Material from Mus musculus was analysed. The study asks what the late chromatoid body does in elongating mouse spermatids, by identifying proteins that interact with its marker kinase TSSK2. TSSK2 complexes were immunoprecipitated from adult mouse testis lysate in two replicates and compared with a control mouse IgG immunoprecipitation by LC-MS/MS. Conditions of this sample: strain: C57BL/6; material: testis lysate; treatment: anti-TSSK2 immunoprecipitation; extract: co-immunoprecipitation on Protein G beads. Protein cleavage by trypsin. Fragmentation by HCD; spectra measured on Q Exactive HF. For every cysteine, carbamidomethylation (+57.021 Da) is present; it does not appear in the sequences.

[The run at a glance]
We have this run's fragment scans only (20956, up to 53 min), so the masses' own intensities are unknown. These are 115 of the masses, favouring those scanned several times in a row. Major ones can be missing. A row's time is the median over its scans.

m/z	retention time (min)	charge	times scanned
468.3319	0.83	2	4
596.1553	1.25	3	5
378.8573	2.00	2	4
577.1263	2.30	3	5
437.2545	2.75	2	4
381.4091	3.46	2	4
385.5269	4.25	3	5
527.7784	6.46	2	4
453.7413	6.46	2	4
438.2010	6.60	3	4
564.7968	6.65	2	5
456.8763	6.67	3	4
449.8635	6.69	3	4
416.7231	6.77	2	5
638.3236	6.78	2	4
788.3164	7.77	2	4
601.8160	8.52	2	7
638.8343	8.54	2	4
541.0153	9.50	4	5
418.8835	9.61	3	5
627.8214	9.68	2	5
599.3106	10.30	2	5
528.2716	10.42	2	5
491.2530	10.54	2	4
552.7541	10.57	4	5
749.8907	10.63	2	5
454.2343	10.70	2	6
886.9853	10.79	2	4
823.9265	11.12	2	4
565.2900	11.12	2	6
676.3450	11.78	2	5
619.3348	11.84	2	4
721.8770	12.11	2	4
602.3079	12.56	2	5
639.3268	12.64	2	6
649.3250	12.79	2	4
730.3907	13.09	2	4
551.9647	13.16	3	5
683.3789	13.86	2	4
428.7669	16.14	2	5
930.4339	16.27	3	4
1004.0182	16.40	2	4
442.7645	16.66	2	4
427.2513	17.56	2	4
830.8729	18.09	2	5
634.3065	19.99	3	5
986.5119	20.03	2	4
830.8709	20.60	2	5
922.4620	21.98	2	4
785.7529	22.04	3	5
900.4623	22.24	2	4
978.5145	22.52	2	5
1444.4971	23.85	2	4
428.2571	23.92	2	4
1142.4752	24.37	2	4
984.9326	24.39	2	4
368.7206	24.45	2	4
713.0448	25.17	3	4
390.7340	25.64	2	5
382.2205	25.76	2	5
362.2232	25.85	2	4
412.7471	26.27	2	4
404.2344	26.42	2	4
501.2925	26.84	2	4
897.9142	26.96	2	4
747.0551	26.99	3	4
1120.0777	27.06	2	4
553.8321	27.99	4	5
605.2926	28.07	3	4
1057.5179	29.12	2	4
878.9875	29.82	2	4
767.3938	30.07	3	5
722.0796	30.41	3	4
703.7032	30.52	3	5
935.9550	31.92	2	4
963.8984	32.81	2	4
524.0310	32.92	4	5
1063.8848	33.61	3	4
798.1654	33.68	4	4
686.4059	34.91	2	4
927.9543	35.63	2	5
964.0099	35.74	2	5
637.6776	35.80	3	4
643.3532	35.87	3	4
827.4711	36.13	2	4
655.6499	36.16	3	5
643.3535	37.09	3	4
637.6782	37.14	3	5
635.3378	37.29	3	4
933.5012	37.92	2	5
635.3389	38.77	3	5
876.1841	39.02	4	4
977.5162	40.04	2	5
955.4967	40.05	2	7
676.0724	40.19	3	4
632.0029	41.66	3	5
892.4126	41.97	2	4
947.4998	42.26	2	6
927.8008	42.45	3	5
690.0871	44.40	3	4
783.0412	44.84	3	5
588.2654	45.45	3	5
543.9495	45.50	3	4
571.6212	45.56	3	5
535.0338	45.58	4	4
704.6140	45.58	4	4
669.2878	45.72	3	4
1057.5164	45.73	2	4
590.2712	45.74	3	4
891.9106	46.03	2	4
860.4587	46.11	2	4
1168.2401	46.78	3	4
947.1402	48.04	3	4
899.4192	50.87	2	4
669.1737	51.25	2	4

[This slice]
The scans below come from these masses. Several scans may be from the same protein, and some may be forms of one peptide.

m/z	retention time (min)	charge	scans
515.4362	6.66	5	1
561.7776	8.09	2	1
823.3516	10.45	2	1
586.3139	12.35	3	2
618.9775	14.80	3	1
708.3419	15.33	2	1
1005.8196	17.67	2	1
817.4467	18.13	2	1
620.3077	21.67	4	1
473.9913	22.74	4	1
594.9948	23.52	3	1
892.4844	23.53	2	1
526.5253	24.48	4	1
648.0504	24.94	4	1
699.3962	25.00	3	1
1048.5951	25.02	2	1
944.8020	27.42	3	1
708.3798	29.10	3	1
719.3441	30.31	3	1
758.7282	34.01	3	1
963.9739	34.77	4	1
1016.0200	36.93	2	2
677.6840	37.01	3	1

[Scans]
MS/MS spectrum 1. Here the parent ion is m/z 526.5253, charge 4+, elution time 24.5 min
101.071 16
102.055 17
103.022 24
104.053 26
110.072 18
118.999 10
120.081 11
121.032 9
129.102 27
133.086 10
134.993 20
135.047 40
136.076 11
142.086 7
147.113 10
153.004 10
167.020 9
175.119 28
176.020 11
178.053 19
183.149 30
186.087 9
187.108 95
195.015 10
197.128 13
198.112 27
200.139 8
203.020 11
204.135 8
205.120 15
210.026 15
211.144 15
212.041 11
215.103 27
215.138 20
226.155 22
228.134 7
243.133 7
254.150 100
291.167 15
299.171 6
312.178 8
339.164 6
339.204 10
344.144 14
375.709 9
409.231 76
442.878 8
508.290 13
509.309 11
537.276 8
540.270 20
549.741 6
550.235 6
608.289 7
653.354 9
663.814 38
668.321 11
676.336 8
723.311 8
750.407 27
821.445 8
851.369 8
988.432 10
Possible sequences:
  DVELNIMKHEAAPLMPHR as its M+2 isotope, probability 99%
From: Beta-gamma crystallin domain containing 3 (Crybg3, A0A338P6N4)
Peak labels:
101.071 16 ?
102.055 17 immonium E
103.022 24 ?
104.053 26 immonium M
110.072 18 immonium H
118.999 10 ?
120.081 11 ?
121.032 9 ?
129.102 27 ?
133.086 10 ?
134.993 20 ?
135.047 40 ?
136.076 11 ?
142.086 7 ?
147.113 10 ?
153.004 10 ?
167.020 9 ?
175.119 28 y1
176.020 11 ?
178.053 19 ?
183.149 30 ?
186.087 9 ?
187.108 95 a2
195.015 10 ?
197.128 13 ?
198.112 27 ?
200.139 8 ?
203.020 11 ?
204.135 8 ?
205.120 15 y3^2
210.026 15 ?
211.144 15 ?
212.041 11 ?
215.103 27 b2
215.138 20 ?
226.155 22 ?
228.134 7 ?
243.133 7 ?
254.150 100 ?
291.167 15 ?
299.171 6 ?
312.178 8 y2
339.164 6 ?
339.204 10 ?
344.144 14 b3
375.709 9 y6^2
409.231 76 y3
442.878 8 ?
508.290 13 ?
509.309 11 ?
537.276 8 ?
540.270 20 y4
549.741 6 ?
550.235 6 ?
608.289 7 ?
653.354 9 y5
663.814 38 ?
668.321 11 ?
676.336 8 b12^2
723.311 8 ?
750.407 27 y6
821.445 8 y7
851.369 8 ?
988.432 10 ?

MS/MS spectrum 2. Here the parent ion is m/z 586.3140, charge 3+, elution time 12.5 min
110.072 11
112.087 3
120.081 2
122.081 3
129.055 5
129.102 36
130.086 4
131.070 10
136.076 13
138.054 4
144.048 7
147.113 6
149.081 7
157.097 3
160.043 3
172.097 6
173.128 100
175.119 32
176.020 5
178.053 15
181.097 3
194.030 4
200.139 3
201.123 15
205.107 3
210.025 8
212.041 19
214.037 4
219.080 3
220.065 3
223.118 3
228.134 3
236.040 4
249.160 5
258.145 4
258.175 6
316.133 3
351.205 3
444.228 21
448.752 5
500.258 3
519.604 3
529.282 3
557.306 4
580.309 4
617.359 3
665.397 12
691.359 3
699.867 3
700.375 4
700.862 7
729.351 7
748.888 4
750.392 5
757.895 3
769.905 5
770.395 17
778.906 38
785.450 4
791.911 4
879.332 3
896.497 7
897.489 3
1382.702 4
Possible sequences:
  SIGTANRPMGAGEALRR, probability 90%
From: Interleukin enhancer-binding factor 3 (Ilf3, Q9Z1X4)
Peak labels:
110.072 11 ?
112.087 3 immonium R-NH3
120.081 2 ?
122.081 3 ?
129.055 5 ?
129.102 36 ?
130.086 4 ?
131.070 10 ?
136.076 13 ?
138.054 4 ?
144.048 7 ?
147.113 6 ?
149.081 7 ?
157.097 3 ?
160.043 3 ?
172.097 6 ?
173.128 100 a2
175.119 32 y1
176.020 5 ?
178.053 15 ?
181.097 3 ?
194.030 4 ?
200.139 3 ?
201.123 15 b2
205.107 3 ?
210.025 8 ?
212.041 19 ?
214.037 4 ?
219.080 3 ?
220.065 3 ?
223.118 3 ?
228.134 3 ?
236.040 4 ?
249.160 5 ?
258.145 4 b3
258.175 6 y4^2
316.133 3 ?
351.205 3 y6^2
444.228 21 ?
448.752 5 ?
500.258 3 ?
519.604 3 y15^3
529.282 3 y10^2
557.306 4 y16^3
580.309 4 p-H2O^3
617.359 3 ?
665.397 12 ?
691.359 3 y13-NH3^2
699.867 3 y13^2
700.375 4 b7
700.862 7 ?
729.351 7 ?
748.888 4 ?
750.392 5 y14^2
757.895 3 ?
769.905 5 y15-H2O^2
770.395 17 y15-NH3^2
778.906 38 y15^2
785.450 4 ?
791.911 4 b16^2
879.332 3 ?
896.497 7 ?
897.489 3 ?
1382.702 4 ?

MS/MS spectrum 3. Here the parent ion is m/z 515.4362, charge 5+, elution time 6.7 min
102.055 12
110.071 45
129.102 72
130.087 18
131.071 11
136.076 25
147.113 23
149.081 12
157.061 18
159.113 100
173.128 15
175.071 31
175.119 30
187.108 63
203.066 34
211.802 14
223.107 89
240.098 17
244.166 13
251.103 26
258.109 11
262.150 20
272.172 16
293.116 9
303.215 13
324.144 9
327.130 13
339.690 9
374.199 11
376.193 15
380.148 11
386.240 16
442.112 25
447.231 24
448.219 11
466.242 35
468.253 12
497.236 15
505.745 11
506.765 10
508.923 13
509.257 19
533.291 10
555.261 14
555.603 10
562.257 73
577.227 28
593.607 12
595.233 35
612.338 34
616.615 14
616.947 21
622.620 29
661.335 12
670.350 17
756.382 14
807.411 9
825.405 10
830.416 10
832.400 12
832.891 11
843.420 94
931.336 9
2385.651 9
Possible sequences:
  SYEQSLSDSSSHSQDKHHEKEK, probability 99%
From: Protein AF-10 (Mllt10, O54826)
Peak labels:
102.055 12 immonium E
110.071 45 immonium H
129.102 72 y1-H2O
130.087 18 y1-NH3
131.071 11 ?
136.076 25 immonium Y
147.113 23 y1
149.081 12 ?
157.061 18 ?
159.113 100 ?
173.128 15 ?
175.071 31 ?
175.119 30 ?
187.108 63 ?
203.066 34 ?
211.802 14 ?
223.107 89 a2
240.098 17 ?
244.166 13 ?
251.103 26 b2
258.109 11 ?
262.150 20 ?
272.172 16 ?
293.116 9 ?
303.215 13 ?
324.144 9 ?
327.130 13 ?
339.690 9 ?
374.199 11 ?
376.193 15 ?
380.148 11 b3
386.240 16 y3-H2O
442.112 25 ?
447.231 24 ?
448.219 11 ?
466.242 35 ?
468.253 12 y7^2
497.236 15 y12^3
505.745 11 ?
506.765 10 ?
508.923 13 ?
509.257 19 ?
533.291 10 y4
555.261 14 y14^3
555.603 10 ?
562.257 73 ?
577.227 28 b5-H2O
593.607 12 y15^3
595.233 35 b5
612.338 34 ?
616.615 14 ?
616.947 21 ?
622.620 29 y16^3
661.335 12 ?
670.350 17 y5
756.382 14 ?
807.411 9 y6
825.405 10 ?
830.416 10 ?
832.400 12 y14^2
832.891 11 ?
843.420 94 ?
931.336 9 ?
2385.651 9 ?

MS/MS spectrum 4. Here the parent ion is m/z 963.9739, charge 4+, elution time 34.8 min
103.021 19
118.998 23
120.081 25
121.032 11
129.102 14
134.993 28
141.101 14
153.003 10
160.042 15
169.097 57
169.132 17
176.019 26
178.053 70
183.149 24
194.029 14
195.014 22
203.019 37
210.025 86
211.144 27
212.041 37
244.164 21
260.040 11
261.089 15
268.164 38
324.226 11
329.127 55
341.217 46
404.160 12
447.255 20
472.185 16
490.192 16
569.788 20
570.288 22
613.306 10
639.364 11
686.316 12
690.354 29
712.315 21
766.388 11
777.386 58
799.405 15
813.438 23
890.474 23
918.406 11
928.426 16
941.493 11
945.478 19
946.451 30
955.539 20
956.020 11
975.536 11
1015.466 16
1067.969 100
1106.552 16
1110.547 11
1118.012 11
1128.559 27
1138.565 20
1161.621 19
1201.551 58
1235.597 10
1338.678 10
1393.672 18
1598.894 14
Possible sequences:
  METQPVLTDLPLLPAVPMAGDCSSTATDQPGKESAPK, probability 90%
From: Leucine-rich repeat-containing protein 46 (Lrrc46, Q9DAP0)
Peak labels:
103.021 19 ?
118.998 23 ?
120.081 25 ?
121.032 11 ?
129.102 14 y1-H2O
134.993 28 ?
141.101 14 ?
153.003 10 ?
160.042 15 ?
169.097 57 ?
169.132 17 ?
176.019 26 ?
178.053 70 ?
183.149 24 ?
194.029 14 ?
195.014 22 ?
203.019 37 ?
210.025 86 ?
211.144 27 ?
212.041 37 ?
244.164 21 y2
260.040 11 ?
261.089 15 b2
268.164 38 internal-PAV
324.226 11 internal-LPL
329.127 55 ?
341.217 46 ?
404.160 12 ?
447.255 20 ?
472.185 16 b4-H2O
490.192 16 b4
569.788 20 ?
570.288 22 y11-H2O^2
613.306 10 ?
639.364 11 ?
686.316 12 b6
690.354 29 ?
712.315 21 y21^3
766.388 11 ?
777.386 58 ?
799.405 15 b7
813.438 23 y8
890.474 23 ?
918.406 11 y18^2
928.426 16 ?
941.493 11 y9
945.478 19 ?
946.451 30 ?
955.539 20 ?
956.020 11 ?
975.536 11 ?
1015.466 16 b9
1067.969 100 y21^2
1106.552 16 ?
1110.547 11 b10-H2O
1118.012 11 ?
1128.559 27 b10
1138.565 20 ?
1161.621 19 ?
1201.551 58 y24^2
1235.597 10 ?
1338.678 10 b12
1393.672 18 ?
1598.894 14 ?

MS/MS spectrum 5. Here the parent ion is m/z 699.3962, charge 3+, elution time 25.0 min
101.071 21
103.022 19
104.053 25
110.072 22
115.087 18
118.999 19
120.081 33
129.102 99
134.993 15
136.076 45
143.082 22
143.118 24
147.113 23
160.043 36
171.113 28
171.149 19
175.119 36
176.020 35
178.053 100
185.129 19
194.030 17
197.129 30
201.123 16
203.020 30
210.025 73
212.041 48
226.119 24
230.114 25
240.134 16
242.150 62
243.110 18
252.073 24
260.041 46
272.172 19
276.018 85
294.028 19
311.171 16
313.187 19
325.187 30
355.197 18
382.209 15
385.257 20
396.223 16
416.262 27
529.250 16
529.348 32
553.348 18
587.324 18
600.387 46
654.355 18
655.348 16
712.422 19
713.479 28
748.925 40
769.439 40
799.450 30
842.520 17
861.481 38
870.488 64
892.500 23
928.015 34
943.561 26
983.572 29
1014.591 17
Possible sequences:
  AAVASVTPEKQATELALLQR, probability 99%
From: Rho guanine nucleotide exchange factor 2 (Arhgef2, Q60875)
Peak labels:
101.071 21 immonium Q
103.022 19 ?
104.053 25 ?
110.072 22 ?
115.087 18 a2
118.999 19 ?
120.081 33 ?
129.102 99 ?
134.993 15 ?
136.076 45 ?
143.082 22 b2
143.118 24 ?
147.113 23 ?
160.043 36 ?
171.113 28 ?
171.149 19 ?
175.119 36 y1
176.020 35 ?
178.053 100 ?
185.129 19 ?
194.030 17 ?
197.129 30 ?
201.123 16 ?
203.020 30 ?
210.025 73 ?
212.041 48 ?
226.119 24 ?
230.114 25 ?
240.134 16 ?
242.150 62 b3
243.110 18 ?
252.073 24 ?
260.041 46 ?
272.172 19 ?
276.018 85 ?
294.028 19 ?
311.171 16 ?
313.187 19 b4
325.187 30 ?
355.197 18 internal-PEK
382.209 15 b5-H2O
385.257 20 ?
396.223 16 ?
416.262 27 y3
529.250 16 ?
529.348 32 y4
553.348 18 ?
587.324 18 ?
600.387 46 y5
654.355 18 ?
655.348 16 ?
712.422 19 ?
713.479 28 ?
748.925 40 y13^2
769.439 40 ?
799.450 30 y14^2
842.520 17 ?
861.481 38 ?
870.488 64 ?
892.500 23 y16^2
928.015 34 y17^2
943.561 26 y8
983.572 29 ?
1014.591 17 y9
Likely also present: LATQLTGPVMPIR/2 at m/z 698.90, with 185.129 b2 | 385.257 y3 | 712.422 y6 | 769.439 y7 | 870.488 y8 | 983.572 y9

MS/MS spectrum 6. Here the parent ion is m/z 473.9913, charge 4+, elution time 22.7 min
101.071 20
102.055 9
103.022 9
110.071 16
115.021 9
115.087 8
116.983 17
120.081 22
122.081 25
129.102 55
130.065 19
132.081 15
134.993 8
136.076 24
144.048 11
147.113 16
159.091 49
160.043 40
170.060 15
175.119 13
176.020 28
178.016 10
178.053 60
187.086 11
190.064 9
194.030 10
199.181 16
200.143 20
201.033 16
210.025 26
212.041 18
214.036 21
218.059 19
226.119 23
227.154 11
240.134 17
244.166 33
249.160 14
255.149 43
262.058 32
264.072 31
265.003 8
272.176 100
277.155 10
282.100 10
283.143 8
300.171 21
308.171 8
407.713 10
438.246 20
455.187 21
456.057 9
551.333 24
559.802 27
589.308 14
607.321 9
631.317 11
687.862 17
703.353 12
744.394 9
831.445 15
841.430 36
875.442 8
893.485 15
Possible sequences:
  GCWILYEKPHFQGQK as its M+2 isotope, probability 95%
From: Beta-gamma crystallin domain containing 3 (Crybg3, A0A338P6N4)
Peak labels:
101.071 20 immonium Q
102.055 9 immonium E
103.022 9 ?
110.071 16 immonium H
115.021 9 ?
115.087 8 ?
116.983 17 ?
120.081 22 immonium F
122.081 25 ?
129.102 55 y1-H2O
130.065 19 ?
132.081 15 ?
134.993 8 ?
136.076 24 immonium Y
144.048 11 ?
147.113 16 y1
159.091 49 immonium W
160.043 40 ?
170.060 15 ?
175.119 13 ?
176.020 28 ?
178.016 10 ?
178.053 60 ?
187.086 11 ?
190.064 9 a2
194.030 10 ?
199.181 16 ?
200.143 20 ?
201.033 16 ?
210.025 26 ?
212.041 18 ?
214.036 21 ?
218.059 19 b2
226.119 23 ?
227.154 11 ?
240.134 17 ?
244.166 33 ?
249.160 14 ?
255.149 43 ?
262.058 32 ?
264.072 31 ?
265.003 8 ?
272.176 100 ?
277.155 10 ?
282.100 10 ?
283.143 8 ?
300.171 21 ?
308.171 8 ?
407.713 10 ?
438.246 20 ?
455.187 21 ?
456.057 9 ?
551.333 24 ?
559.802 27 ?
589.308 14 ?
607.321 9 y5
631.317 11 y10^2
687.862 17 y11^2
703.353 12 ?
744.394 9 y12^2
831.445 15 ?
841.430 36 y7
875.442 8 ?
893.485 15 ?

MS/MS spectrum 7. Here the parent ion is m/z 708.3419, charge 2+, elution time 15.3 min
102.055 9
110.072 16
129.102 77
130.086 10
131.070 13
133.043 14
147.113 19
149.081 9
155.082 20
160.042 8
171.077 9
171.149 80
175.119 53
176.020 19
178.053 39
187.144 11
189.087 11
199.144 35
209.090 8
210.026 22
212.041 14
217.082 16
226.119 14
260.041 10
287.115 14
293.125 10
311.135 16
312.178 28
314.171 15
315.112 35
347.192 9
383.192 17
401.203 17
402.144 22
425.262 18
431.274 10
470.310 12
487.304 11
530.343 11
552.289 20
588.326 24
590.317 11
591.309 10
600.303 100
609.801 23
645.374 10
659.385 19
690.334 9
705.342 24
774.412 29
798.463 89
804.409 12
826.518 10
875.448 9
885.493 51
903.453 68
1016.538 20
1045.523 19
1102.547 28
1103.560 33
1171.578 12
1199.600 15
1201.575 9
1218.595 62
Possible sequences:
  TDPGCSPIYIHR, probability 99%
From: Beta-gamma crystallin domain containing 3 (Crybg3, A0A338P6N4)
Peak labels:
102.055 9 ?
110.072 16 immonium H
129.102 77 ?
130.086 10 ?
131.070 13 ?
133.043 14 immonium C(cam)
147.113 19 ?
149.081 9 ?
155.082 20 ?
160.042 8 ?
171.077 9 ?
171.149 80 ?
175.119 53 y1
176.020 19 ?
178.053 39 ?
187.144 11 ?
189.087 11 a2
199.144 35 ?
209.090 8 ?
210.026 22 ?
212.041 14 ?
217.082 16 b2
226.119 14 ?
260.041 10 ?
287.115 14 ?
293.125 10 ?
311.135 16 ?
312.178 28 y2
314.171 15 ?
315.112 35 internal-PGC
347.192 9 ?
383.192 17 ?
401.203 17 ?
402.144 22 internal-PGCS
425.262 18 y3
431.274 10 ?
470.310 12 ?
487.304 11 ?
530.343 11 ?
552.289 20 ?
588.326 24 y4
590.317 11 ?
591.309 10 ?
600.303 100 y10^2
609.801 23 ?
645.374 10 ?
659.385 19 ?
690.334 9 ?
705.342 24 ?
774.412 29 ?
798.463 89 y6
804.409 12 ?
826.518 10 ?
875.448 9 ?
885.493 51 y7
903.453 68 ?
1016.538 20 ?
1045.523 19 y8
1102.547 28 y9
1103.560 33 y9 13C
1171.578 12 ?
1199.600 15 y10
1201.575 9 ?
1218.595 62 ?
Likely also present: VVDSIEDEVQKR/2 at m/z 708.87, with 199.144 b2 | 314.171 b3 | 401.203 b4 | 431.274 y3 | 530.343 y4 | 659.385 y5 | 774.412 y6 | 903.453 y7 | 1016.538 y8 | 1218.595 y10

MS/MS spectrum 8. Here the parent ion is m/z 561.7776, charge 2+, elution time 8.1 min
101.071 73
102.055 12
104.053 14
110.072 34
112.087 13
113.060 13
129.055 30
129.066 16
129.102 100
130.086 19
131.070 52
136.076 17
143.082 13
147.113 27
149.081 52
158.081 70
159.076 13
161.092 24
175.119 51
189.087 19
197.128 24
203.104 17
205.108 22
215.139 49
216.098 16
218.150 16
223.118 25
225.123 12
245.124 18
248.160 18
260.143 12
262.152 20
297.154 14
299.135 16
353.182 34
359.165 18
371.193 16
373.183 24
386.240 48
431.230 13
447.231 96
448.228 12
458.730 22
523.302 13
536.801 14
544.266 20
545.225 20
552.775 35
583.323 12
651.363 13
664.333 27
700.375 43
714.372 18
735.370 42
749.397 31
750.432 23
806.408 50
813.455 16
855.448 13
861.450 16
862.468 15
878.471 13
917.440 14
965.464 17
Possible sequences:
  TSQAATPSMTK, probability 99%
From: Leucine-rich repeat-containing protein 46 (Lrrc46, Q9DAP0)
Peak labels:
101.071 73 immonium Q
102.055 12 ?
104.053 14 immonium M
110.072 34 ?
112.087 13 ?
113.060 13 ?
129.055 30 ?
129.066 16 ?
129.102 100 y1-H2O
130.086 19 y1-NH3
131.070 52 ?
136.076 17 ?
143.082 13 ?
147.113 27 y1
149.081 52 ?
158.081 70 ?
159.076 13 ?
161.092 24 a2
175.119 51 ?
189.087 19 b2
197.128 24 ?
203.104 17 ?
205.108 22 ?
215.139 49 ?
216.098 16 ?
218.150 16 ?
223.118 25 ?
225.123 12 ?
245.124 18 ?
248.160 18 y2
260.143 12 ?
262.152 20 ?
297.154 14 ?
299.135 16 b3-H2O
353.182 34 ?
359.165 18 ?
371.193 16 ?
373.183 24 ?
386.240 48 ?
431.230 13 ?
447.231 96 ?
448.228 12 ?
458.730 22 y9-H2O^2
523.302 13 ?
536.801 14 ?
544.266 20 ?
545.225 20 ?
552.775 35 p-H2O^2
583.323 12 ?
651.363 13 ?
664.333 27 y6
700.375 43 ?
714.372 18 ?
735.370 42 y7
749.397 31 ?
750.432 23 ?
806.408 50 y8
813.455 16 ?
855.448 13 ?
861.450 16 ?
862.468 15 ?
878.471 13 ?
917.440 14 y9-NH3
965.464 17 ?

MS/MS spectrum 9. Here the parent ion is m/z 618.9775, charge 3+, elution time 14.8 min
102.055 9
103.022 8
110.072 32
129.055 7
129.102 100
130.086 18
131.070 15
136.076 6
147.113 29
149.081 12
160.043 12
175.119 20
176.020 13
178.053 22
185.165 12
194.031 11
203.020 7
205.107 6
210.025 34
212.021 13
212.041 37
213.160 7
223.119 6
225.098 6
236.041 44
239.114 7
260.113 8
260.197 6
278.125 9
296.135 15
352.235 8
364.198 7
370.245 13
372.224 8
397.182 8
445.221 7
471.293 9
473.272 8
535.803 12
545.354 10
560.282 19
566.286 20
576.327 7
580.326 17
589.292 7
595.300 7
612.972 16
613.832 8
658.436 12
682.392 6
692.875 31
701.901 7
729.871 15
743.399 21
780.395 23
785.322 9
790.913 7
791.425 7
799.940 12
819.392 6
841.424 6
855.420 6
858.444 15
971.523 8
Possible sequences:
  ASHTCLDVIGGRDTPGAK, probability 99%
From: Beta-gamma crystallin domain containing 3 (Crybg3, A0A338P6N4)
Peak labels:
102.055 9 ?
103.022 8 ?
110.072 32 immonium H
129.055 7 ?
129.102 100 y1-H2O
130.086 18 y1-NH3
131.070 15 ?
136.076 6 ?
147.113 29 y1
149.081 12 ?
160.043 12 ?
175.119 20 ?
176.020 13 ?
178.053 22 ?
185.165 12 ?
194.031 11 ?
203.020 7 ?
205.107 6 ?
210.025 34 ?
212.021 13 ?
212.041 37 ?
213.160 7 ?
223.119 6 ?
225.098 6 ?
236.041 44 ?
239.114 7 ?
260.113 8 ?
260.197 6 ?
278.125 9 b3-H2O
296.135 15 b3
352.235 8 ?
364.198 7 ?
370.245 13 ?
372.224 8 y4
397.182 8 b4
445.221 7 ?
471.293 9 ?
473.272 8 y5
535.803 12 y11^2
545.354 10 ?
560.282 19 ?
566.286 20 y16^3
576.327 7 ?
580.326 17 ?
589.292 7 ?
595.300 7 y17^3
612.972 16 p-H2O^3
613.832 8 ?
658.436 12 ?
682.392 6 ?
692.875 31 ?
701.901 7 ?
729.871 15 y14^2
743.399 21 ?
780.395 23 y15^2
785.322 9 b7
790.913 7 ?
791.425 7 ?
799.940 12 ?
819.392 6 b16^2
841.424 6 y9-NH3
855.420 6 ?
858.444 15 y9
971.523 8 y10

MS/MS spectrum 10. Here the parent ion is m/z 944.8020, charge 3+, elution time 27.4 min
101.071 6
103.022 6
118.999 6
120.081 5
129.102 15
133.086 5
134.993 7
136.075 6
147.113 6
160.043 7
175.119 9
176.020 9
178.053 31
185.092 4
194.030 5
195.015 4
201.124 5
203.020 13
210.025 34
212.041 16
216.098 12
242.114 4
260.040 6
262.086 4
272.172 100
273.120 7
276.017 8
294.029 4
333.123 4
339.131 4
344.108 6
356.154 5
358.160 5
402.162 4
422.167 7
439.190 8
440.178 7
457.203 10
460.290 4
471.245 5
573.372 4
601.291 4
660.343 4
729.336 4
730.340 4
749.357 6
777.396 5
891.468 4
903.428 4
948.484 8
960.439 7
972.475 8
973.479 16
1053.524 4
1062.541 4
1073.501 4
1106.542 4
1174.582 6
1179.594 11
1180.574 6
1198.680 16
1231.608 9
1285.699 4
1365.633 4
Possible sequences:
  TNGTTPGVTIMQTDALGPAFENTKDPR, probability 90%
From: Beta-gamma crystallin domain containing 3 (Crybg3, A0A338P6N4)
Peak labels:
101.071 6 immonium Q
103.022 6 ?
118.999 6 ?
120.081 5 immonium F
129.102 15 ?
133.086 5 ?
134.993 7 ?
136.075 6 ?
147.113 6 ?
160.043 7 ?
175.119 9 y1
176.020 9 ?
178.053 31 ?
185.092 4 ?
194.030 5 ?
195.015 4 ?
201.124 5 ?
203.020 13 ?
210.025 34 ?
212.041 16 ?
216.098 12 b2
242.114 4 ?
260.040 6 ?
262.086 4 ?
272.172 100 y2
273.120 7 b3
276.017 8 ?
294.029 4 ?
333.123 4 ?
339.131 4 ?
344.108 6 ?
356.154 5 b4-H2O
358.160 5 ?
402.162 4 ?
422.167 7 ?
439.190 8 ?
440.178 7 ?
457.203 10 b5-H2O
460.290 4 ?
471.245 5 ?
573.372 4 ?
601.291 4 ?
660.343 4 ?
729.336 4 ?
730.340 4 ?
749.357 6 ?
777.396 5 ?
891.468 4 ?
903.428 4 ?
948.484 8 ?
960.439 7 ?
972.475 8 ?
973.479 16 ?
1053.524 4 ?
1062.541 4 ?
1073.501 4 ?
1106.542 4 ?
1174.582 6 y10
1179.594 11 y22^2
1180.574 6 ?
1198.680 16 ?
1231.608 9 y11
1285.699 4 ?
1365.633 4 ?

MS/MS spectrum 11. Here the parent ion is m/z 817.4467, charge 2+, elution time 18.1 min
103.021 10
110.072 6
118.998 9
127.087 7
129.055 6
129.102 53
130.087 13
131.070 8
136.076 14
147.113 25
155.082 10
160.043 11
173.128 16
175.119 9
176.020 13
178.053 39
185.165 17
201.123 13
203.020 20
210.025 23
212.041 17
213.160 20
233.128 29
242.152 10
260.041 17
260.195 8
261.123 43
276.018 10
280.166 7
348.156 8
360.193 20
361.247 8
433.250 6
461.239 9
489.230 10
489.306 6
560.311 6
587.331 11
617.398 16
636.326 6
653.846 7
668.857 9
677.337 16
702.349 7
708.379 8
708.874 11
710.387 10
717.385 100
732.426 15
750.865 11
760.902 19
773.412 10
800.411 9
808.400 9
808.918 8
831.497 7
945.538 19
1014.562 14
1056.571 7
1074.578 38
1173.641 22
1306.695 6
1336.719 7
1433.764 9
Possible sequences:
  LSPYVENVDKQTLK, probability 99%
From: Beta-gamma crystallin domain containing 3 (Crybg3, A0A338P6N4)
Peak labels:
103.021 10 ?
110.072 6 ?
118.998 9 ?
127.087 7 ?
129.055 6 ?
129.102 53 y1-H2O
130.087 13 y1-NH3
131.070 8 ?
136.076 14 immonium Y
147.113 25 y1
155.082 10 ?
160.043 11 ?
173.128 16 a2
175.119 9 ?
176.020 13 ?
178.053 39 ?
185.165 17 ?
201.123 13 b2
203.020 20 ?
210.025 23 ?
212.041 17 ?
213.160 20 ?
233.128 29 internal-PY-CO
242.152 10 ?
260.041 17 ?
260.195 8 y2
261.123 43 internal-PY
276.018 10 ?
280.166 7 b3-H2O
348.156 8 internal-SPY
360.193 20 internal-PYV
361.247 8 y3
433.250 6 ?
461.239 9 b4
489.230 10 ?
489.306 6 y4
560.311 6 b5
587.331 11 y10^2
617.398 16 y5
636.326 6 ?
653.846 7 ?
668.857 9 y11^2
677.337 16 ?
702.349 7 internal-PYVENV
708.379 8 y12-H2O^2
708.874 11 y12-NH3^2
710.387 10 ?
717.385 100 y12^2
732.426 15 y6
750.865 11 ?
760.902 19 y13^2
773.412 10 ?
800.411 9 ?
808.400 9 ?
808.918 8 p-NH3^2
831.497 7 y7
945.538 19 y8
1014.562 14 ?
1056.571 7 y9-H2O
1074.578 38 y9
1173.641 22 y10
1306.695 6 ?
1336.719 7 y11
1433.764 9 y12

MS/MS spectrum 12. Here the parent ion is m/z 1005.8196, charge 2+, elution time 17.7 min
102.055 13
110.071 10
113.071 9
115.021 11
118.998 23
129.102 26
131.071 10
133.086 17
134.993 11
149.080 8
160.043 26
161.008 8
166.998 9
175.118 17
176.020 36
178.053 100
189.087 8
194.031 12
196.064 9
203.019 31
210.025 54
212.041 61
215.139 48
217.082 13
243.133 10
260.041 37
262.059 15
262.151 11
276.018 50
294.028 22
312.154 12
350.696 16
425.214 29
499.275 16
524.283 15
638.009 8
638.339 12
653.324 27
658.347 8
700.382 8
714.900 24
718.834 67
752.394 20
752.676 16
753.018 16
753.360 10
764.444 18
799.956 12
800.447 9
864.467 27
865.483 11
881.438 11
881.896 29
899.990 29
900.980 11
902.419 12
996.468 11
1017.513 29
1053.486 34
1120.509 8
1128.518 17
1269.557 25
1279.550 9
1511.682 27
Possible sequences: none found

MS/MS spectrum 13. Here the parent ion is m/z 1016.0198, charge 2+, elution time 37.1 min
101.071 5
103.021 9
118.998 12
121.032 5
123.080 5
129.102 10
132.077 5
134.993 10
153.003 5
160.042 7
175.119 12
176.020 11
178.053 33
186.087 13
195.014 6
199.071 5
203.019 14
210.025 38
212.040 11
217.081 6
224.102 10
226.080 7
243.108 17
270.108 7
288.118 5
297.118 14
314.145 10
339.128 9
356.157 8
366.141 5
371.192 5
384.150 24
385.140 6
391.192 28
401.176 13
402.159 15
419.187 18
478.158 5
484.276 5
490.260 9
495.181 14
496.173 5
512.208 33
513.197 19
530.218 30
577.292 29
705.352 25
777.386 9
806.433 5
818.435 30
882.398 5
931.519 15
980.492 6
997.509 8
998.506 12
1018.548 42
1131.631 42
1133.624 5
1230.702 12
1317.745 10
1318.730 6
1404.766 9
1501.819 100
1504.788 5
Possible sequences:
  ESANQPSSVLSLLQSVSER, probability 99%
From: Beta-gamma crystallin domain containing 3 (Crybg3, A0A338P6N4)
Peak labels:
101.071 5 immonium Q
103.021 9 ?
118.998 12 ?
121.032 5 ?
123.080 5 ?
129.102 10 ?
132.077 5 ?
134.993 10 ?
153.003 5 ?
160.042 7 ?
175.119 12 y1
176.020 11 ?
178.053 33 ?
186.087 13 internal-AN
195.014 6 ?
199.071 5 b2-H2O
203.019 14 ?
210.025 38 ?
212.040 11 ?
217.081 6 b2
224.102 10 ?
226.080 7 ?
243.108 17 internal-NQ
270.108 7 b3-H2O
288.118 5 b3
297.118 14 ?
314.145 10 internal-ANQ
339.128 9 ?
356.157 8 ?
366.141 5 ?
371.192 5 internal-PSSV
384.150 24 b4-H2O
385.140 6 ?
391.192 28 y3
401.176 13 internal-SANQ
402.159 15 b4
419.187 18 ?
478.158 5 ?
484.276 5 internal-PSSVL
490.260 9 y4
495.181 14 ?
496.173 5 ?
512.208 33 b5-H2O
513.197 19 b5-NH3
530.218 30 b5
577.292 29 y5
705.352 25 y6
777.386 9 ?
806.433 5 y15-H2O^2
818.435 30 y7
882.398 5 b9-H2O
931.519 15 y8
980.492 6 ?
997.509 8 ?
998.506 12 ?
1018.548 42 y9
1131.631 42 y10
1133.624 5 ?
1230.702 12 y11
1317.745 10 y12
1318.730 6 ?
1404.766 9 y13
1501.819 100 y14
1504.788 5 ?

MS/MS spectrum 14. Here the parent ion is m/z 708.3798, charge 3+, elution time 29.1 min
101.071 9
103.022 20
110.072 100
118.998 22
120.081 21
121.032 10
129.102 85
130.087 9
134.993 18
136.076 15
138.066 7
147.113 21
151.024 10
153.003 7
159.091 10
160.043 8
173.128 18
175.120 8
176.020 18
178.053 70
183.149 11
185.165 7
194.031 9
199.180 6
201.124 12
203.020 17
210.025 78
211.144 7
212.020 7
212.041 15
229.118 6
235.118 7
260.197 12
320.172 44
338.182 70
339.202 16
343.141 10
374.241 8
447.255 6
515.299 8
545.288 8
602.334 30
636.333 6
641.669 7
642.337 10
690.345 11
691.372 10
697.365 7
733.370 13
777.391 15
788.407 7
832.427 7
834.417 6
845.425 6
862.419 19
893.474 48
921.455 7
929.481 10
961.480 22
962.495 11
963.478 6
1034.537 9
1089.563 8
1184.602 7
Possible sequences:
  SLHPLQMGGLKVEMPMNLK, probability 99%
From: Beta-gamma crystallin domain containing 3 (Crybg3, A0A338P6N4)
Peak labels:
101.071 9 immonium Q
103.022 20 ?
110.072 100 immonium H
118.998 22 ?
120.081 21 ?
121.032 10 ?
129.102 85 y1-H2O
130.087 9 y1-NH3
134.993 18 ?
136.076 15 ?
138.066 7 ?
147.113 21 y1
151.024 10 ?
153.003 7 ?
159.091 10 ?
160.043 8 ?
173.128 18 a2
175.120 8 ?
176.020 18 ?
178.053 70 ?
183.149 11 internal-PL-CO
185.165 7 ?
194.031 9 ?
199.180 6 ?
201.124 12 b2
203.020 17 ?
210.025 78 ?
211.144 7 internal-PL
212.020 7 ?
212.041 15 ?
229.118 6 internal-VE
235.118 7 internal-HP
260.197 12 y2
320.172 44 b3-H2O
338.182 70 b3
339.202 16 internal-PLQ
343.141 10 internal-PMN
374.241 8 y3
447.255 6 ?
515.299 8 ?
545.288 8 y9^2
602.334 30 y5
636.333 6 ?
641.669 7 y17^3
642.337 10 ?
690.345 11 ?
691.372 10 ?
697.365 7 ?
733.370 13 y6
777.391 15 ?
788.407 7 y14^2
832.427 7 ?
834.417 6 ?
845.425 6 ?
862.419 19 y7
893.474 48 y16^2
921.455 7 b9
929.481 10 ?
961.480 22 y8
962.495 11 ?
963.478 6 ?
1034.537 9 b10
1089.563 8 y9
1184.602 7 ?

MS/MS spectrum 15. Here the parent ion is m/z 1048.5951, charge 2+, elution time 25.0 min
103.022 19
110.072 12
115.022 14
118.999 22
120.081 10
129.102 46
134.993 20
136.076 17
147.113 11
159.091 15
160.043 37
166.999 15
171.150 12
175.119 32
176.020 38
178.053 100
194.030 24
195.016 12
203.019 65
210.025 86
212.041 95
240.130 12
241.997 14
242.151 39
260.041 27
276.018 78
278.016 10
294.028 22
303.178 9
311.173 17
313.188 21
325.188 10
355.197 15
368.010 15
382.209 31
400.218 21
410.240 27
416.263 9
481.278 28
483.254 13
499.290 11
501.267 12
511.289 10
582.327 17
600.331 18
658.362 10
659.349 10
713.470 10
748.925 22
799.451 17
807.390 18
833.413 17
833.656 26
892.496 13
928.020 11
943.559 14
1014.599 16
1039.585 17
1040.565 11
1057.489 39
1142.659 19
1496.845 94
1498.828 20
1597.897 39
The same neutral mass as scan 5, in a different charge state and at about the same time. Shared peaks include scan 5's y1, y3, y8, y9, y13^2, y14^2, y16^2 and y17^2.
Possible sequences:
  AAVASVTPEKQATELALLQR, probability 99%
From: Rho guanine nucleotide exchange factor 2 (Arhgef2, Q60875)
Peak labels:
103.022 19 ?
110.072 12 ?
115.022 14 ?
118.999 22 ?
120.081 10 ?
129.102 46 ?
134.993 20 ?
136.076 17 ?
147.113 11 ?
159.091 15 ?
160.043 37 ?
166.999 15 ?
171.150 12 ?
175.119 32 y1
176.020 38 ?
178.053 100 ?
194.030 24 ?
195.016 12 ?
203.019 65 ?
210.025 86 ?
212.041 95 ?
240.130 12 ?
241.997 14 ?
242.151 39 b3
260.041 27 ?
276.018 78 ?
278.016 10 ?
294.028 22 ?
303.178 9 y2
311.173 17 ?
313.188 21 b4
325.188 10 ?
355.197 15 internal-PEK
368.010 15 ?
382.209 31 b5-H2O
400.218 21 b5
410.240 27 ?
416.263 9 y3
481.278 28 b6-H2O
483.254 13 internal-PEKQ
499.290 11 b6
501.267 12 ?
511.289 10 ?
582.327 17 b7-H2O
600.331 18 b7
658.362 10 ?
659.349 10 ?
713.470 10 y6
748.925 22 y13^2
799.451 17 y14^2
807.390 18 ?
833.413 17 ?
833.656 26 ?
892.496 13 y16^2
928.020 11 y17^2
943.559 14 y8
1014.599 16 y9
1039.585 17 p-H2O^2
1040.565 11 ?
1057.489 39 ?
1142.659 19 y10
1496.845 94 y13
1498.828 20 ?
1597.897 39 y14

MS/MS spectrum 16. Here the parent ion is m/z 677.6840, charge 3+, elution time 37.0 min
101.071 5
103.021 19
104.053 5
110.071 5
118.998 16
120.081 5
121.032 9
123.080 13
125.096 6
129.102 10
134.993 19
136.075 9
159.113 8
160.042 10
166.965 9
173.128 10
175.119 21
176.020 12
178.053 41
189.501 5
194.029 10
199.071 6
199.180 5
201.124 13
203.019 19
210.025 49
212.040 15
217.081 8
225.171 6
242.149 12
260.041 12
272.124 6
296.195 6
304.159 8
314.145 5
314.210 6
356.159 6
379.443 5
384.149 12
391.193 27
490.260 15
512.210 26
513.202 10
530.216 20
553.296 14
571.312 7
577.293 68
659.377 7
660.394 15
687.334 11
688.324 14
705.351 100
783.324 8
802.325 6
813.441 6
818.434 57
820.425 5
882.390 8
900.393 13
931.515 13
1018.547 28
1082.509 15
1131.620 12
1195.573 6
The same neutral mass as scan 13, at another charge and at about the same time. Shared peaks include scan 13's y3, y4, y5, y6, y7, y8, y9 and y10.
Possible sequences:
  ESANQPSSVLSLLQSVSER, probability 99%
From: Beta-gamma crystallin domain containing 3 (Crybg3, A0A338P6N4)
Peak labels:
101.071 5 immonium Q
103.021 19 ?
104.053 5 ?
110.071 5 ?
118.998 16 ?
120.081 5 ?
121.032 9 ?
123.080 13 ?
125.096 6 ?
129.102 10 ?
134.993 19 ?
136.075 9 ?
159.113 8 ?
160.042 10 ?
166.965 9 ?
173.128 10 internal-LS-CO
175.119 21 y1
176.020 12 ?
178.053 41 ?
189.501 5 ?
194.029 10 ?
199.071 6 b2-H2O
199.180 5 ?
201.124 13 internal-LS
203.019 19 ?
210.025 49 ?
212.040 15 ?
217.081 8 b2
225.171 6 ?
242.149 12 internal-LQ
260.041 12 ?
272.124 6 internal-PSS
296.195 6 ?
304.159 8 y2
314.145 5 internal-ANQ
314.210 6 ?
356.159 6 ?
379.443 5 ?
384.149 12 b4-H2O
391.193 27 y3
490.260 15 y4
512.210 26 b5-H2O
513.202 10 ?
530.216 20 b5
553.296 14 ?
571.312 7 ?
577.293 68 y5
659.377 7 y12^2
660.394 15 ?
687.334 11 y6-H2O
688.324 14 y6-NH3
705.351 100 y6
783.324 8 b8-H2O
802.325 6 ?
813.441 6 ?
818.434 57 y7
820.425 5 ?
882.390 8 b9-H2O
900.393 13 b9
931.515 13 y8
1018.547 28 y9
1082.509 15 b11-H2O
1131.620 12 y10
1195.573 6 ?

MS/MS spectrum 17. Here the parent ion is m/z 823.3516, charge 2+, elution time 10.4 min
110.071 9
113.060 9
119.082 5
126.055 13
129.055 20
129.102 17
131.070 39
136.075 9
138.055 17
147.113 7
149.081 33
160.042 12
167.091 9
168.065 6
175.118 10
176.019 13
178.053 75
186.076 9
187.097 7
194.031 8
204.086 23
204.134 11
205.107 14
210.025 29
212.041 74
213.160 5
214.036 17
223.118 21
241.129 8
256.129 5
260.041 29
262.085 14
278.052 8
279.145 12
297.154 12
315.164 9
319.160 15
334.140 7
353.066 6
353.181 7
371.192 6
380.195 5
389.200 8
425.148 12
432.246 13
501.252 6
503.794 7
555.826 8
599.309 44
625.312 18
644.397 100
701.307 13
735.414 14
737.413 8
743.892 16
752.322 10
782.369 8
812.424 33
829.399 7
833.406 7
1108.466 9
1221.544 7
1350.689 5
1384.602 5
Possible sequences:
  TCYICDEQGRESK, probability 90%
From: Protein AF-10 (Mllt10, O54826)
Peak labels:
110.071 9 ?
113.060 9 ?
119.082 5 ?
126.055 13 ?
129.055 20 ?
129.102 17 y1-H2O
131.070 39 ?
136.075 9 immonium Y
138.055 17 ?
147.113 7 y1
149.081 33 ?
160.042 12 ?
167.091 9 ?
168.065 6 ?
175.118 10 ?
176.019 13 ?
178.053 75 ?
186.076 9 ?
187.097 7 ?
194.031 8 ?
204.086 23 ?
204.134 11 ?
205.107 14 ?
210.025 29 ?
212.041 74 ?
213.160 5 ?
214.036 17 ?
223.118 21 ?
241.129 8 ?
256.129 5 ?
260.041 29 ?
262.085 14 b2
278.052 8 ?
279.145 12 ?
297.154 12 ?
315.164 9 ?
319.160 15 ?
334.140 7 ?
353.066 6 ?
353.181 7 ?
371.192 6 ?
380.195 5 ?
389.200 8 ?
425.148 12 b3
432.246 13 ?
501.252 6 ?
503.794 7 ?
555.826 8 ?
599.309 44 ?
625.312 18 ?
644.397 100 ?
701.307 13 ?
735.414 14 ?
737.413 8 ?
743.892 16 ?
752.322 10 ?
782.369 8 ?
812.424 33 ?
829.399 7 ?
833.406 7 y7
1108.466 9 y9
1221.544 7 y10
1350.689 5 ?
1384.602 5 y11

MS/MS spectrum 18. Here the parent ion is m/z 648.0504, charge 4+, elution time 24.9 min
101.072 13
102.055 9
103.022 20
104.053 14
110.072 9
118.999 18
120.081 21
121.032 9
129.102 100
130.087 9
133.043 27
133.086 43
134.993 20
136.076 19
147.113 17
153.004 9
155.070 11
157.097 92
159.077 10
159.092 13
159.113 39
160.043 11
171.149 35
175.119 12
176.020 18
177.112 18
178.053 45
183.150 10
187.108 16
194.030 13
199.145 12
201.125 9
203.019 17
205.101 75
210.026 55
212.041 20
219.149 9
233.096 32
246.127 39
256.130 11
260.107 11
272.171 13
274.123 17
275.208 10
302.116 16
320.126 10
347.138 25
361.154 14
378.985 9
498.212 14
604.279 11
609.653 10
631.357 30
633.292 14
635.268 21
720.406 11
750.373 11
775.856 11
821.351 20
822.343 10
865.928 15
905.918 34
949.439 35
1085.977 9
Possible sequences:
  TMSVCISPYSGKDTQIWHYCR, probability 99%
From: Beta-gamma crystallin domain containing 3 (Crybg3, A0A338P6N4)
Peak labels:
101.072 13 immonium Q
102.055 9 ?
103.022 20 ?
104.053 14 immonium M
110.072 9 immonium H
118.999 18 ?
120.081 21 ?
121.032 9 ?
129.102 100 ?
130.087 9 ?
133.043 27 immonium C(cam)
133.086 43 ?
134.993 20 ?
136.076 19 immonium Y
147.113 17 ?
153.004 9 ?
155.070 11 ?
157.097 92 ?
159.077 10 ?
159.092 13 immonium W
159.113 39 ?
160.043 11 ?
171.149 35 ?
175.119 12 y1
176.020 18 ?
177.112 18 ?
178.053 45 ?
183.150 10 ?
187.108 16 ?
194.030 13 ?
199.145 12 ?
201.125 9 ?
203.019 17 ?
205.101 75 a2
210.026 55 ?
212.041 20 ?
219.149 9 ?
233.096 32 b2
246.127 39 ?
256.130 11 ?
260.107 11 ?
272.171 13 ?
274.123 17 ?
275.208 10 ?
302.116 16 b3-H2O
320.126 10 b3
347.138 25 internal-SVC
361.154 14 internal-CIS
378.985 9 ?
498.212 14 y3
604.279 11 y14^3
609.653 10 ?
631.357 30 ?
633.292 14 y15^3
635.268 21 y4
720.406 11 ?
750.373 11 ?
775.856 11 y12^2
821.351 20 y5
822.343 10 ?
865.928 15 ?
905.918 34 y14^2
949.439 35 y15^2
1085.977 9 y17^2

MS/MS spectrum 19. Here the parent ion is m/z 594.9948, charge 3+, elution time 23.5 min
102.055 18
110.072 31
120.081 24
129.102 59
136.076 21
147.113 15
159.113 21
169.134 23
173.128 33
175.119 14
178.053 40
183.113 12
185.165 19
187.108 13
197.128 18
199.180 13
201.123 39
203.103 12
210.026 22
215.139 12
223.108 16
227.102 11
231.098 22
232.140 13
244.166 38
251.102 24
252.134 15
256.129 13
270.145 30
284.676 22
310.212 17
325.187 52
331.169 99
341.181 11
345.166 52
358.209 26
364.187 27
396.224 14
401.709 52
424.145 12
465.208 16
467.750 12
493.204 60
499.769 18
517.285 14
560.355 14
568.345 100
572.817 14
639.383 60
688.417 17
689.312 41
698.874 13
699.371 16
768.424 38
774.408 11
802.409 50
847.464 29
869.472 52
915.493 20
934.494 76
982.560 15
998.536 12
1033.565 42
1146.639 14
Possible sequences:
  LSSVSYLVSGTESIKGR, probability 99%
From: Beta-gamma crystallin domain containing 3 (Crybg3, A0A338P6N4)
Peak labels:
102.055 18 immonium E
110.072 31 ?
120.081 24 ?
129.102 59 ?
136.076 21 immonium Y
147.113 15 ?
159.113 21 ?
169.134 23 ?
173.128 33 a2
175.119 14 y1
178.053 40 ?
183.113 12 b2-H2O
185.165 19 ?
187.108 13 ?
197.128 18 ?
199.180 13 ?
201.123 39 b2
203.103 12 ?
210.026 22 ?
215.139 12 ?
223.108 16 ?
227.102 11 ?
231.098 22 ?
232.140 13 y2
244.166 38 ?
251.102 24 ?
252.134 15 ?
256.129 13 ?
270.145 30 b3-H2O
284.676 22 ?
310.212 17 ?
325.187 52 ?
331.169 99 ?
341.181 11 ?
345.166 52 ?
358.209 26 ?
364.187 27 internal-SYL
396.224 14 ?
401.709 52 ?
424.145 12 ?
465.208 16 ?
467.750 12 y9^2
493.204 60 ?
499.769 18 ?
517.285 14 y10^2
560.355 14 y5
568.345 100 ?
572.817 14 ?
639.383 60 ?
688.417 17 ?
689.312 41 ?
698.874 13 y13^2
699.371 16 y13^2 13C
768.424 38 ?
774.408 11 ?
802.409 50 ?
847.464 29 y8
869.472 52 ?
915.493 20 ?
934.494 76 y9
982.560 15 ?
998.536 12 ?
1033.565 42 y10
1146.639 14 y11

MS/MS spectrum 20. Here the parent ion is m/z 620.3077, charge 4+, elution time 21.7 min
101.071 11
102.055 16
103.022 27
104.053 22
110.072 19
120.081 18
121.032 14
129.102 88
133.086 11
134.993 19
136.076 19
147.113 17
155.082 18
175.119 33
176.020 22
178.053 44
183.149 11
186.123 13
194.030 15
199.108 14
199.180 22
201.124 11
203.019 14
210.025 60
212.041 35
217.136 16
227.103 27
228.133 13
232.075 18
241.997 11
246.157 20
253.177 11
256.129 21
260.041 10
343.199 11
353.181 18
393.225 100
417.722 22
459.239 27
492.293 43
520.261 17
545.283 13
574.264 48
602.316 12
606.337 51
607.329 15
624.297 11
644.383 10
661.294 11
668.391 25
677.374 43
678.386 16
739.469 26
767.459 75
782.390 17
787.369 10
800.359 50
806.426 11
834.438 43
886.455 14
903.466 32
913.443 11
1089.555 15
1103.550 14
Possible sequences:
  ACKVDPELNSMKAEPEANVFAR as its M+2 isotope, probability 99%
From: Beta-gamma crystallin domain containing 3 (Crybg3, A0A338P6N4)
Peak labels:
101.071 11 ?
102.055 16 immonium E
103.022 27 ?
104.053 22 immonium M
110.072 19 ?
120.081 18 immonium F
121.032 14 ?
129.102 88 ?
133.086 11 ?
134.993 19 ?
136.076 19 ?
147.113 17 ?
155.082 18 ?
175.119 33 y1
176.020 22 ?
178.053 44 ?
183.149 11 ?
186.123 13 ?
194.030 15 ?
199.108 14 ?
199.180 22 ?
201.124 11 ?
203.019 14 ?
210.025 60 ?
212.041 35 ?
217.136 16 ?
227.103 27 ?
228.133 13 ?
232.075 18 b2
241.997 11 ?
246.157 20 y2
253.177 11 ?
256.129 21 ?
260.041 10 ?
343.199 11 internal-KVD
353.181 18 ?
393.225 100 y3
417.722 22 ?
459.239 27 b4
492.293 43 y4
520.261 17 ?
545.283 13 ?
574.264 48 b5
602.316 12 ?
606.337 51 y5
607.329 15 ?
624.297 11 b17^3
644.383 10 ?
661.294 11 ?
668.391 25 ?
677.374 43 y6
678.386 16 ?
739.469 26 ?
767.459 75 ?
782.390 17 y14^2
787.369 10 b14^2
800.359 50 b7
806.426 11 ?
834.438 43 ?
886.455 14 ?
903.466 32 y8
913.443 11 b8
1089.555 15 ?
1103.550 14 y10

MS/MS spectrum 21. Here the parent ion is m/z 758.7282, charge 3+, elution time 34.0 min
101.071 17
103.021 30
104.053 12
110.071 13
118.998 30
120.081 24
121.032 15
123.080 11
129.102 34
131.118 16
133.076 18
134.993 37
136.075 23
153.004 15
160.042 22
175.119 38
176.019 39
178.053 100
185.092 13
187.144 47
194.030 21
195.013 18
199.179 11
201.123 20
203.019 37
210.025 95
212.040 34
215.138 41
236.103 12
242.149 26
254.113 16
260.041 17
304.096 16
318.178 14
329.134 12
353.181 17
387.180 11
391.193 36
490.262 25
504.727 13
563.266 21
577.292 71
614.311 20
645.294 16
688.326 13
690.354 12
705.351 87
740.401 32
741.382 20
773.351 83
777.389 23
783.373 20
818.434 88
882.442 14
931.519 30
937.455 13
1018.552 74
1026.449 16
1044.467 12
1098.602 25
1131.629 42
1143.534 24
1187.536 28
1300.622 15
Compared with scan 16, the neutral mass is about 243.13 Da heavier. The peaks in common include that scan's y3, y4, y5, y6, y7, y8, y9 and y10. Shifted by that mass: scan 16's b5 to 773.351 (b7 here), b9 to 1143.534 (b11 here).
Possible sequences:
  SRESANQPSSVLSLLQSVSER, probability 99%
From: Beta-gamma crystallin domain containing 3 (Crybg3, A0A338P6N4)
Peak labels:
101.071 17 immonium Q
103.021 30 ?
104.053 12 ?
110.071 13 ?
118.998 30 ?
120.081 24 ?
121.032 15 ?
123.080 11 ?
129.102 34 ?
131.118 16 ?
133.076 18 ?
134.993 37 ?
136.075 23 ?
153.004 15 ?
160.042 22 ?
175.119 38 y1
176.019 39 ?
178.053 100 ?
185.092 13 ?
187.144 47 ?
194.030 21 ?
195.013 18 ?
199.179 11 ?
201.123 20 ?
203.019 37 ?
210.025 95 ?
212.040 34 ?
215.138 41 ?
236.103 12 ?
242.149 26 ?
254.113 16 ?
260.041 17 ?
304.096 16 ?
318.178 14 ?
329.134 12 ?
353.181 17 y6^2
387.180 11 b7^2
391.193 36 y3
490.262 25 y4
504.727 13 ?
563.266 21 b11-H2O^2
577.292 71 y5
614.311 20 ?
645.294 16 b6
688.326 13 y6-NH3
690.354 12 ?
705.351 87 y6
740.401 32 ?
741.382 20 ?
773.351 83 b7
777.389 23 ?
783.373 20 ?
818.434 88 y7
882.442 14 ?
931.519 30 y8
937.455 13 ?
1018.552 74 y9
1026.449 16 b10-H2O
1044.467 12 b10
1098.602 25 ?
1131.629 42 y10
1143.534 24 b11
1187.536 28 ?
1300.622 15 ?

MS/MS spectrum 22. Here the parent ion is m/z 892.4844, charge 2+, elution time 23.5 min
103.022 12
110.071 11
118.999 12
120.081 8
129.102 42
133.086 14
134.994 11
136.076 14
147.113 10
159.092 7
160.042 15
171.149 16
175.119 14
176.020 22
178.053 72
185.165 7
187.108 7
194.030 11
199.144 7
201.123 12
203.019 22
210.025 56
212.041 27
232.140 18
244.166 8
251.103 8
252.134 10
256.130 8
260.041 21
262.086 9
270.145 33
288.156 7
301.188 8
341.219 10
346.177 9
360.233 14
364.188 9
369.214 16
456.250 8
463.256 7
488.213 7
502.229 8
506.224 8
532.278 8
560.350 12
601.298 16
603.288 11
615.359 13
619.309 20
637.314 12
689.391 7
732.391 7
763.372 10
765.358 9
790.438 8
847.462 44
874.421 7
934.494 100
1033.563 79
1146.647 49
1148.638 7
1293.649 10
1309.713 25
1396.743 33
Possible sequences:
  LSSVSYLVSGTESIKGR as its M+1 isotope, probability 99%
From: Beta-gamma crystallin domain containing 3 (Crybg3, A0A338P6N4)
Peak labels:
103.022 12 ?
110.071 11 ?
118.999 12 ?
120.081 8 ?
129.102 42 ?
133.086 14 ?
134.994 11 ?
136.076 14 immonium Y
147.113 10 ?
159.092 7 ?
160.042 15 ?
171.149 16 ?
175.119 14 y1
176.020 22 ?
178.053 72 ?
185.165 7 ?
187.108 7 internal-SV
194.030 11 ?
199.144 7 ?
201.123 12 b2
203.019 22 ?
210.025 56 ?
212.041 27 ?
232.140 18 y2
244.166 8 ?
251.103 8 internal-SY
252.134 10 ?
256.130 8 ?
260.041 21 ?
262.086 9 ?
270.145 33 b3-H2O
288.156 7 b3
301.188 8 ?
341.219 10 ?
346.177 9 internal-SYL-H2O
360.233 14 y3
364.188 9 internal-SYL
369.214 16 b4-H2O
456.250 8 b5-H2O
463.256 7 internal-VSYL
488.213 7 ?
502.229 8 ?
506.224 8 ?
532.278 8 ?
560.350 12 y5
601.298 16 ?
603.288 11 ?
615.359 13 ?
619.309 20 b6-H2O
637.314 12 b6
689.391 7 y6
732.391 7 b7-H2O
763.372 10 ?
765.358 9 ?
790.438 8 y7
847.462 44 y8
874.421 7 ?
934.494 100 y9
1033.563 79 y10
1146.647 49 y11
1148.638 7 ?
1293.649 10 ?
1309.713 25 y12
1396.743 33 y13

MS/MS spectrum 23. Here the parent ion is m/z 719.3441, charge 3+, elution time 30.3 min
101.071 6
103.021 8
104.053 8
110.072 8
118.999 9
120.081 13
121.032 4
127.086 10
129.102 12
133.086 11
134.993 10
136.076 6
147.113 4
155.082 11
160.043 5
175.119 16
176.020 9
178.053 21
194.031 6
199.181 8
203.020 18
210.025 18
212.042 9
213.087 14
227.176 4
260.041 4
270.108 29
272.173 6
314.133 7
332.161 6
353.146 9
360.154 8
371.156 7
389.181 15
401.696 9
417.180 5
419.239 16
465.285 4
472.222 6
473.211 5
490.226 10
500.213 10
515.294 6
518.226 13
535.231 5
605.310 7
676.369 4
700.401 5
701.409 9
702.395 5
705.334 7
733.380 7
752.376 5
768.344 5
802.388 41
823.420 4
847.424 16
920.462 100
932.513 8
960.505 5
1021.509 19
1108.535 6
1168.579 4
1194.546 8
Possible sequences:
  GSQSLLFPDTSSMPGLACER as its M+3 isotope, probability 90%
From: Beta-gamma crystallin domain containing 3 (Crybg3, A0A338P6N4)
Peak labels:
101.071 6 immonium Q
103.021 8 ?
104.053 8 immonium M
110.072 8 ?
118.999 9 ?
120.081 13 immonium F
121.032 4 ?
127.086 10 ?
129.102 12 ?
133.086 11 ?
134.993 10 ?
136.076 6 ?
147.113 4 ?
155.082 11 ?
160.043 5 ?
175.119 16 y1
176.020 9 ?
178.053 21 ?
194.031 6 ?
199.181 8 ?
203.020 18 ?
210.025 18 ?
212.042 9 ?
213.087 14 ?
227.176 4 ?
260.041 4 ?
270.108 29 ?
272.173 6 ?
314.133 7 ?
332.161 6 ?
353.146 9 ?
360.154 8 b4
371.156 7 ?
389.181 15 ?
401.696 9 y7^2
417.180 5 ?
419.239 16 ?
465.285 4 ?
472.222 6 ?
473.211 5 ?
490.226 10 ?
500.213 10 ?
515.294 6 ?
518.226 13 ?
535.231 5 y4
605.310 7 ?
676.369 4 ?
700.401 5 ?
701.409 9 ?
702.395 5 ?
705.334 7 y6
733.380 7 b7
752.376 5 ?
768.344 5 ?
802.388 41 y7
823.420 4 ?
847.424 16 ?
920.462 100 ?
932.513 8 ?
960.505 5 ?
1021.509 19 ?
1108.535 6 ?
1168.579 4 ?
1194.546 8 ?

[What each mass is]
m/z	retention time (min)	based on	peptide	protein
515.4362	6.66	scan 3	SYEQSLSDSSSHSQDKHHEKEK	Mllt10
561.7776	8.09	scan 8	TSQAATPSMTK	Lrrc46
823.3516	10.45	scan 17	TCYICDEQGRESK	Mllt10
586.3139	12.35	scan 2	SIGTANRPMGAGEALRR	Ilf3
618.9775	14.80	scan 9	ASHTCLDVIGGRDTPGAK	Crybg3
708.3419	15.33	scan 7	TDPGCSPIYIHR	Crybg3
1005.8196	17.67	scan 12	unknown	-
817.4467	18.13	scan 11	LSPYVENVDKQTLK	Crybg3
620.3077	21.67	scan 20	ACKVDPELNSMKAEPEANVFAR as its M+2 isotope	Crybg3
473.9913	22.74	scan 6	GCWILYEKPHFQGQK as its M+2 isotope	Crybg3
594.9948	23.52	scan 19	LSSVSYLVSGTESIKGR	Crybg3
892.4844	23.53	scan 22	LSSVSYLVSGTESIKGR as its M+1 isotope	Crybg3
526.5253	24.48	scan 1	DVELNIMKHEAAPLMPHR as its M+2 isotope	Crybg3
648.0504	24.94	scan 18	TMSVCISPYSGKDTQIWHYCR	Crybg3
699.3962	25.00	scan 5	AAVASVTPEKQATELALLQR	Arhgef2
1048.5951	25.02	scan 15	AAVASVTPEKQATELALLQR	Arhgef2
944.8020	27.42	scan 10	TNGTTPGVTIMQTDALGPAFENTKDPR	Crybg3
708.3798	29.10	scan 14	SLHPLQMGGLKVEMPMNLK	Crybg3
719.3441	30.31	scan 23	GSQSLLFPDTSSMPGLACER as its M+3 isotope	Crybg3
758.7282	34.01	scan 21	SRESANQPSSVLSLLQSVSER	Crybg3
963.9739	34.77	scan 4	METQPVLTDLPLLPAVPMAGDCSSTATDQPGKESAPK	Lrrc46
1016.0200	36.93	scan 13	ESANQPSSVLSLLQSVSER	Crybg3
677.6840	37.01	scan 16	ESANQPSSVLSLLQSVSER	Crybg3

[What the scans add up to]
- Scans 1, 6, 7, 9, 10, 11, 13, 14, 16, 18, 19, 20, 21, 22 and 23: 13 peptides of Beta-gamma crystallin domain containing 3 (Crybg3, A0A338P6N4). These scans cover residues 1362-1378, 1534-1551, 1554-1575, 1854-1880, 2005-2024, 2096-2116, 2256-2269, 2314-2328, 2377-2388, 2442-2460, 2844-2864 and 2871-2888 of its 2952 residues.
- Scans 3 and 17: 2 peptides of Protein AF-10 (Mllt10, O54826). These scans cover residues 136-148 and 211-232 of its 1068 residues.
- Scans 4 and 8: 2 peptides of Leucine-rich repeat-containing protein 46 (Lrrc46, Q9DAP0). These scans cover residues 232-268 and 305-315 of its 323 residues.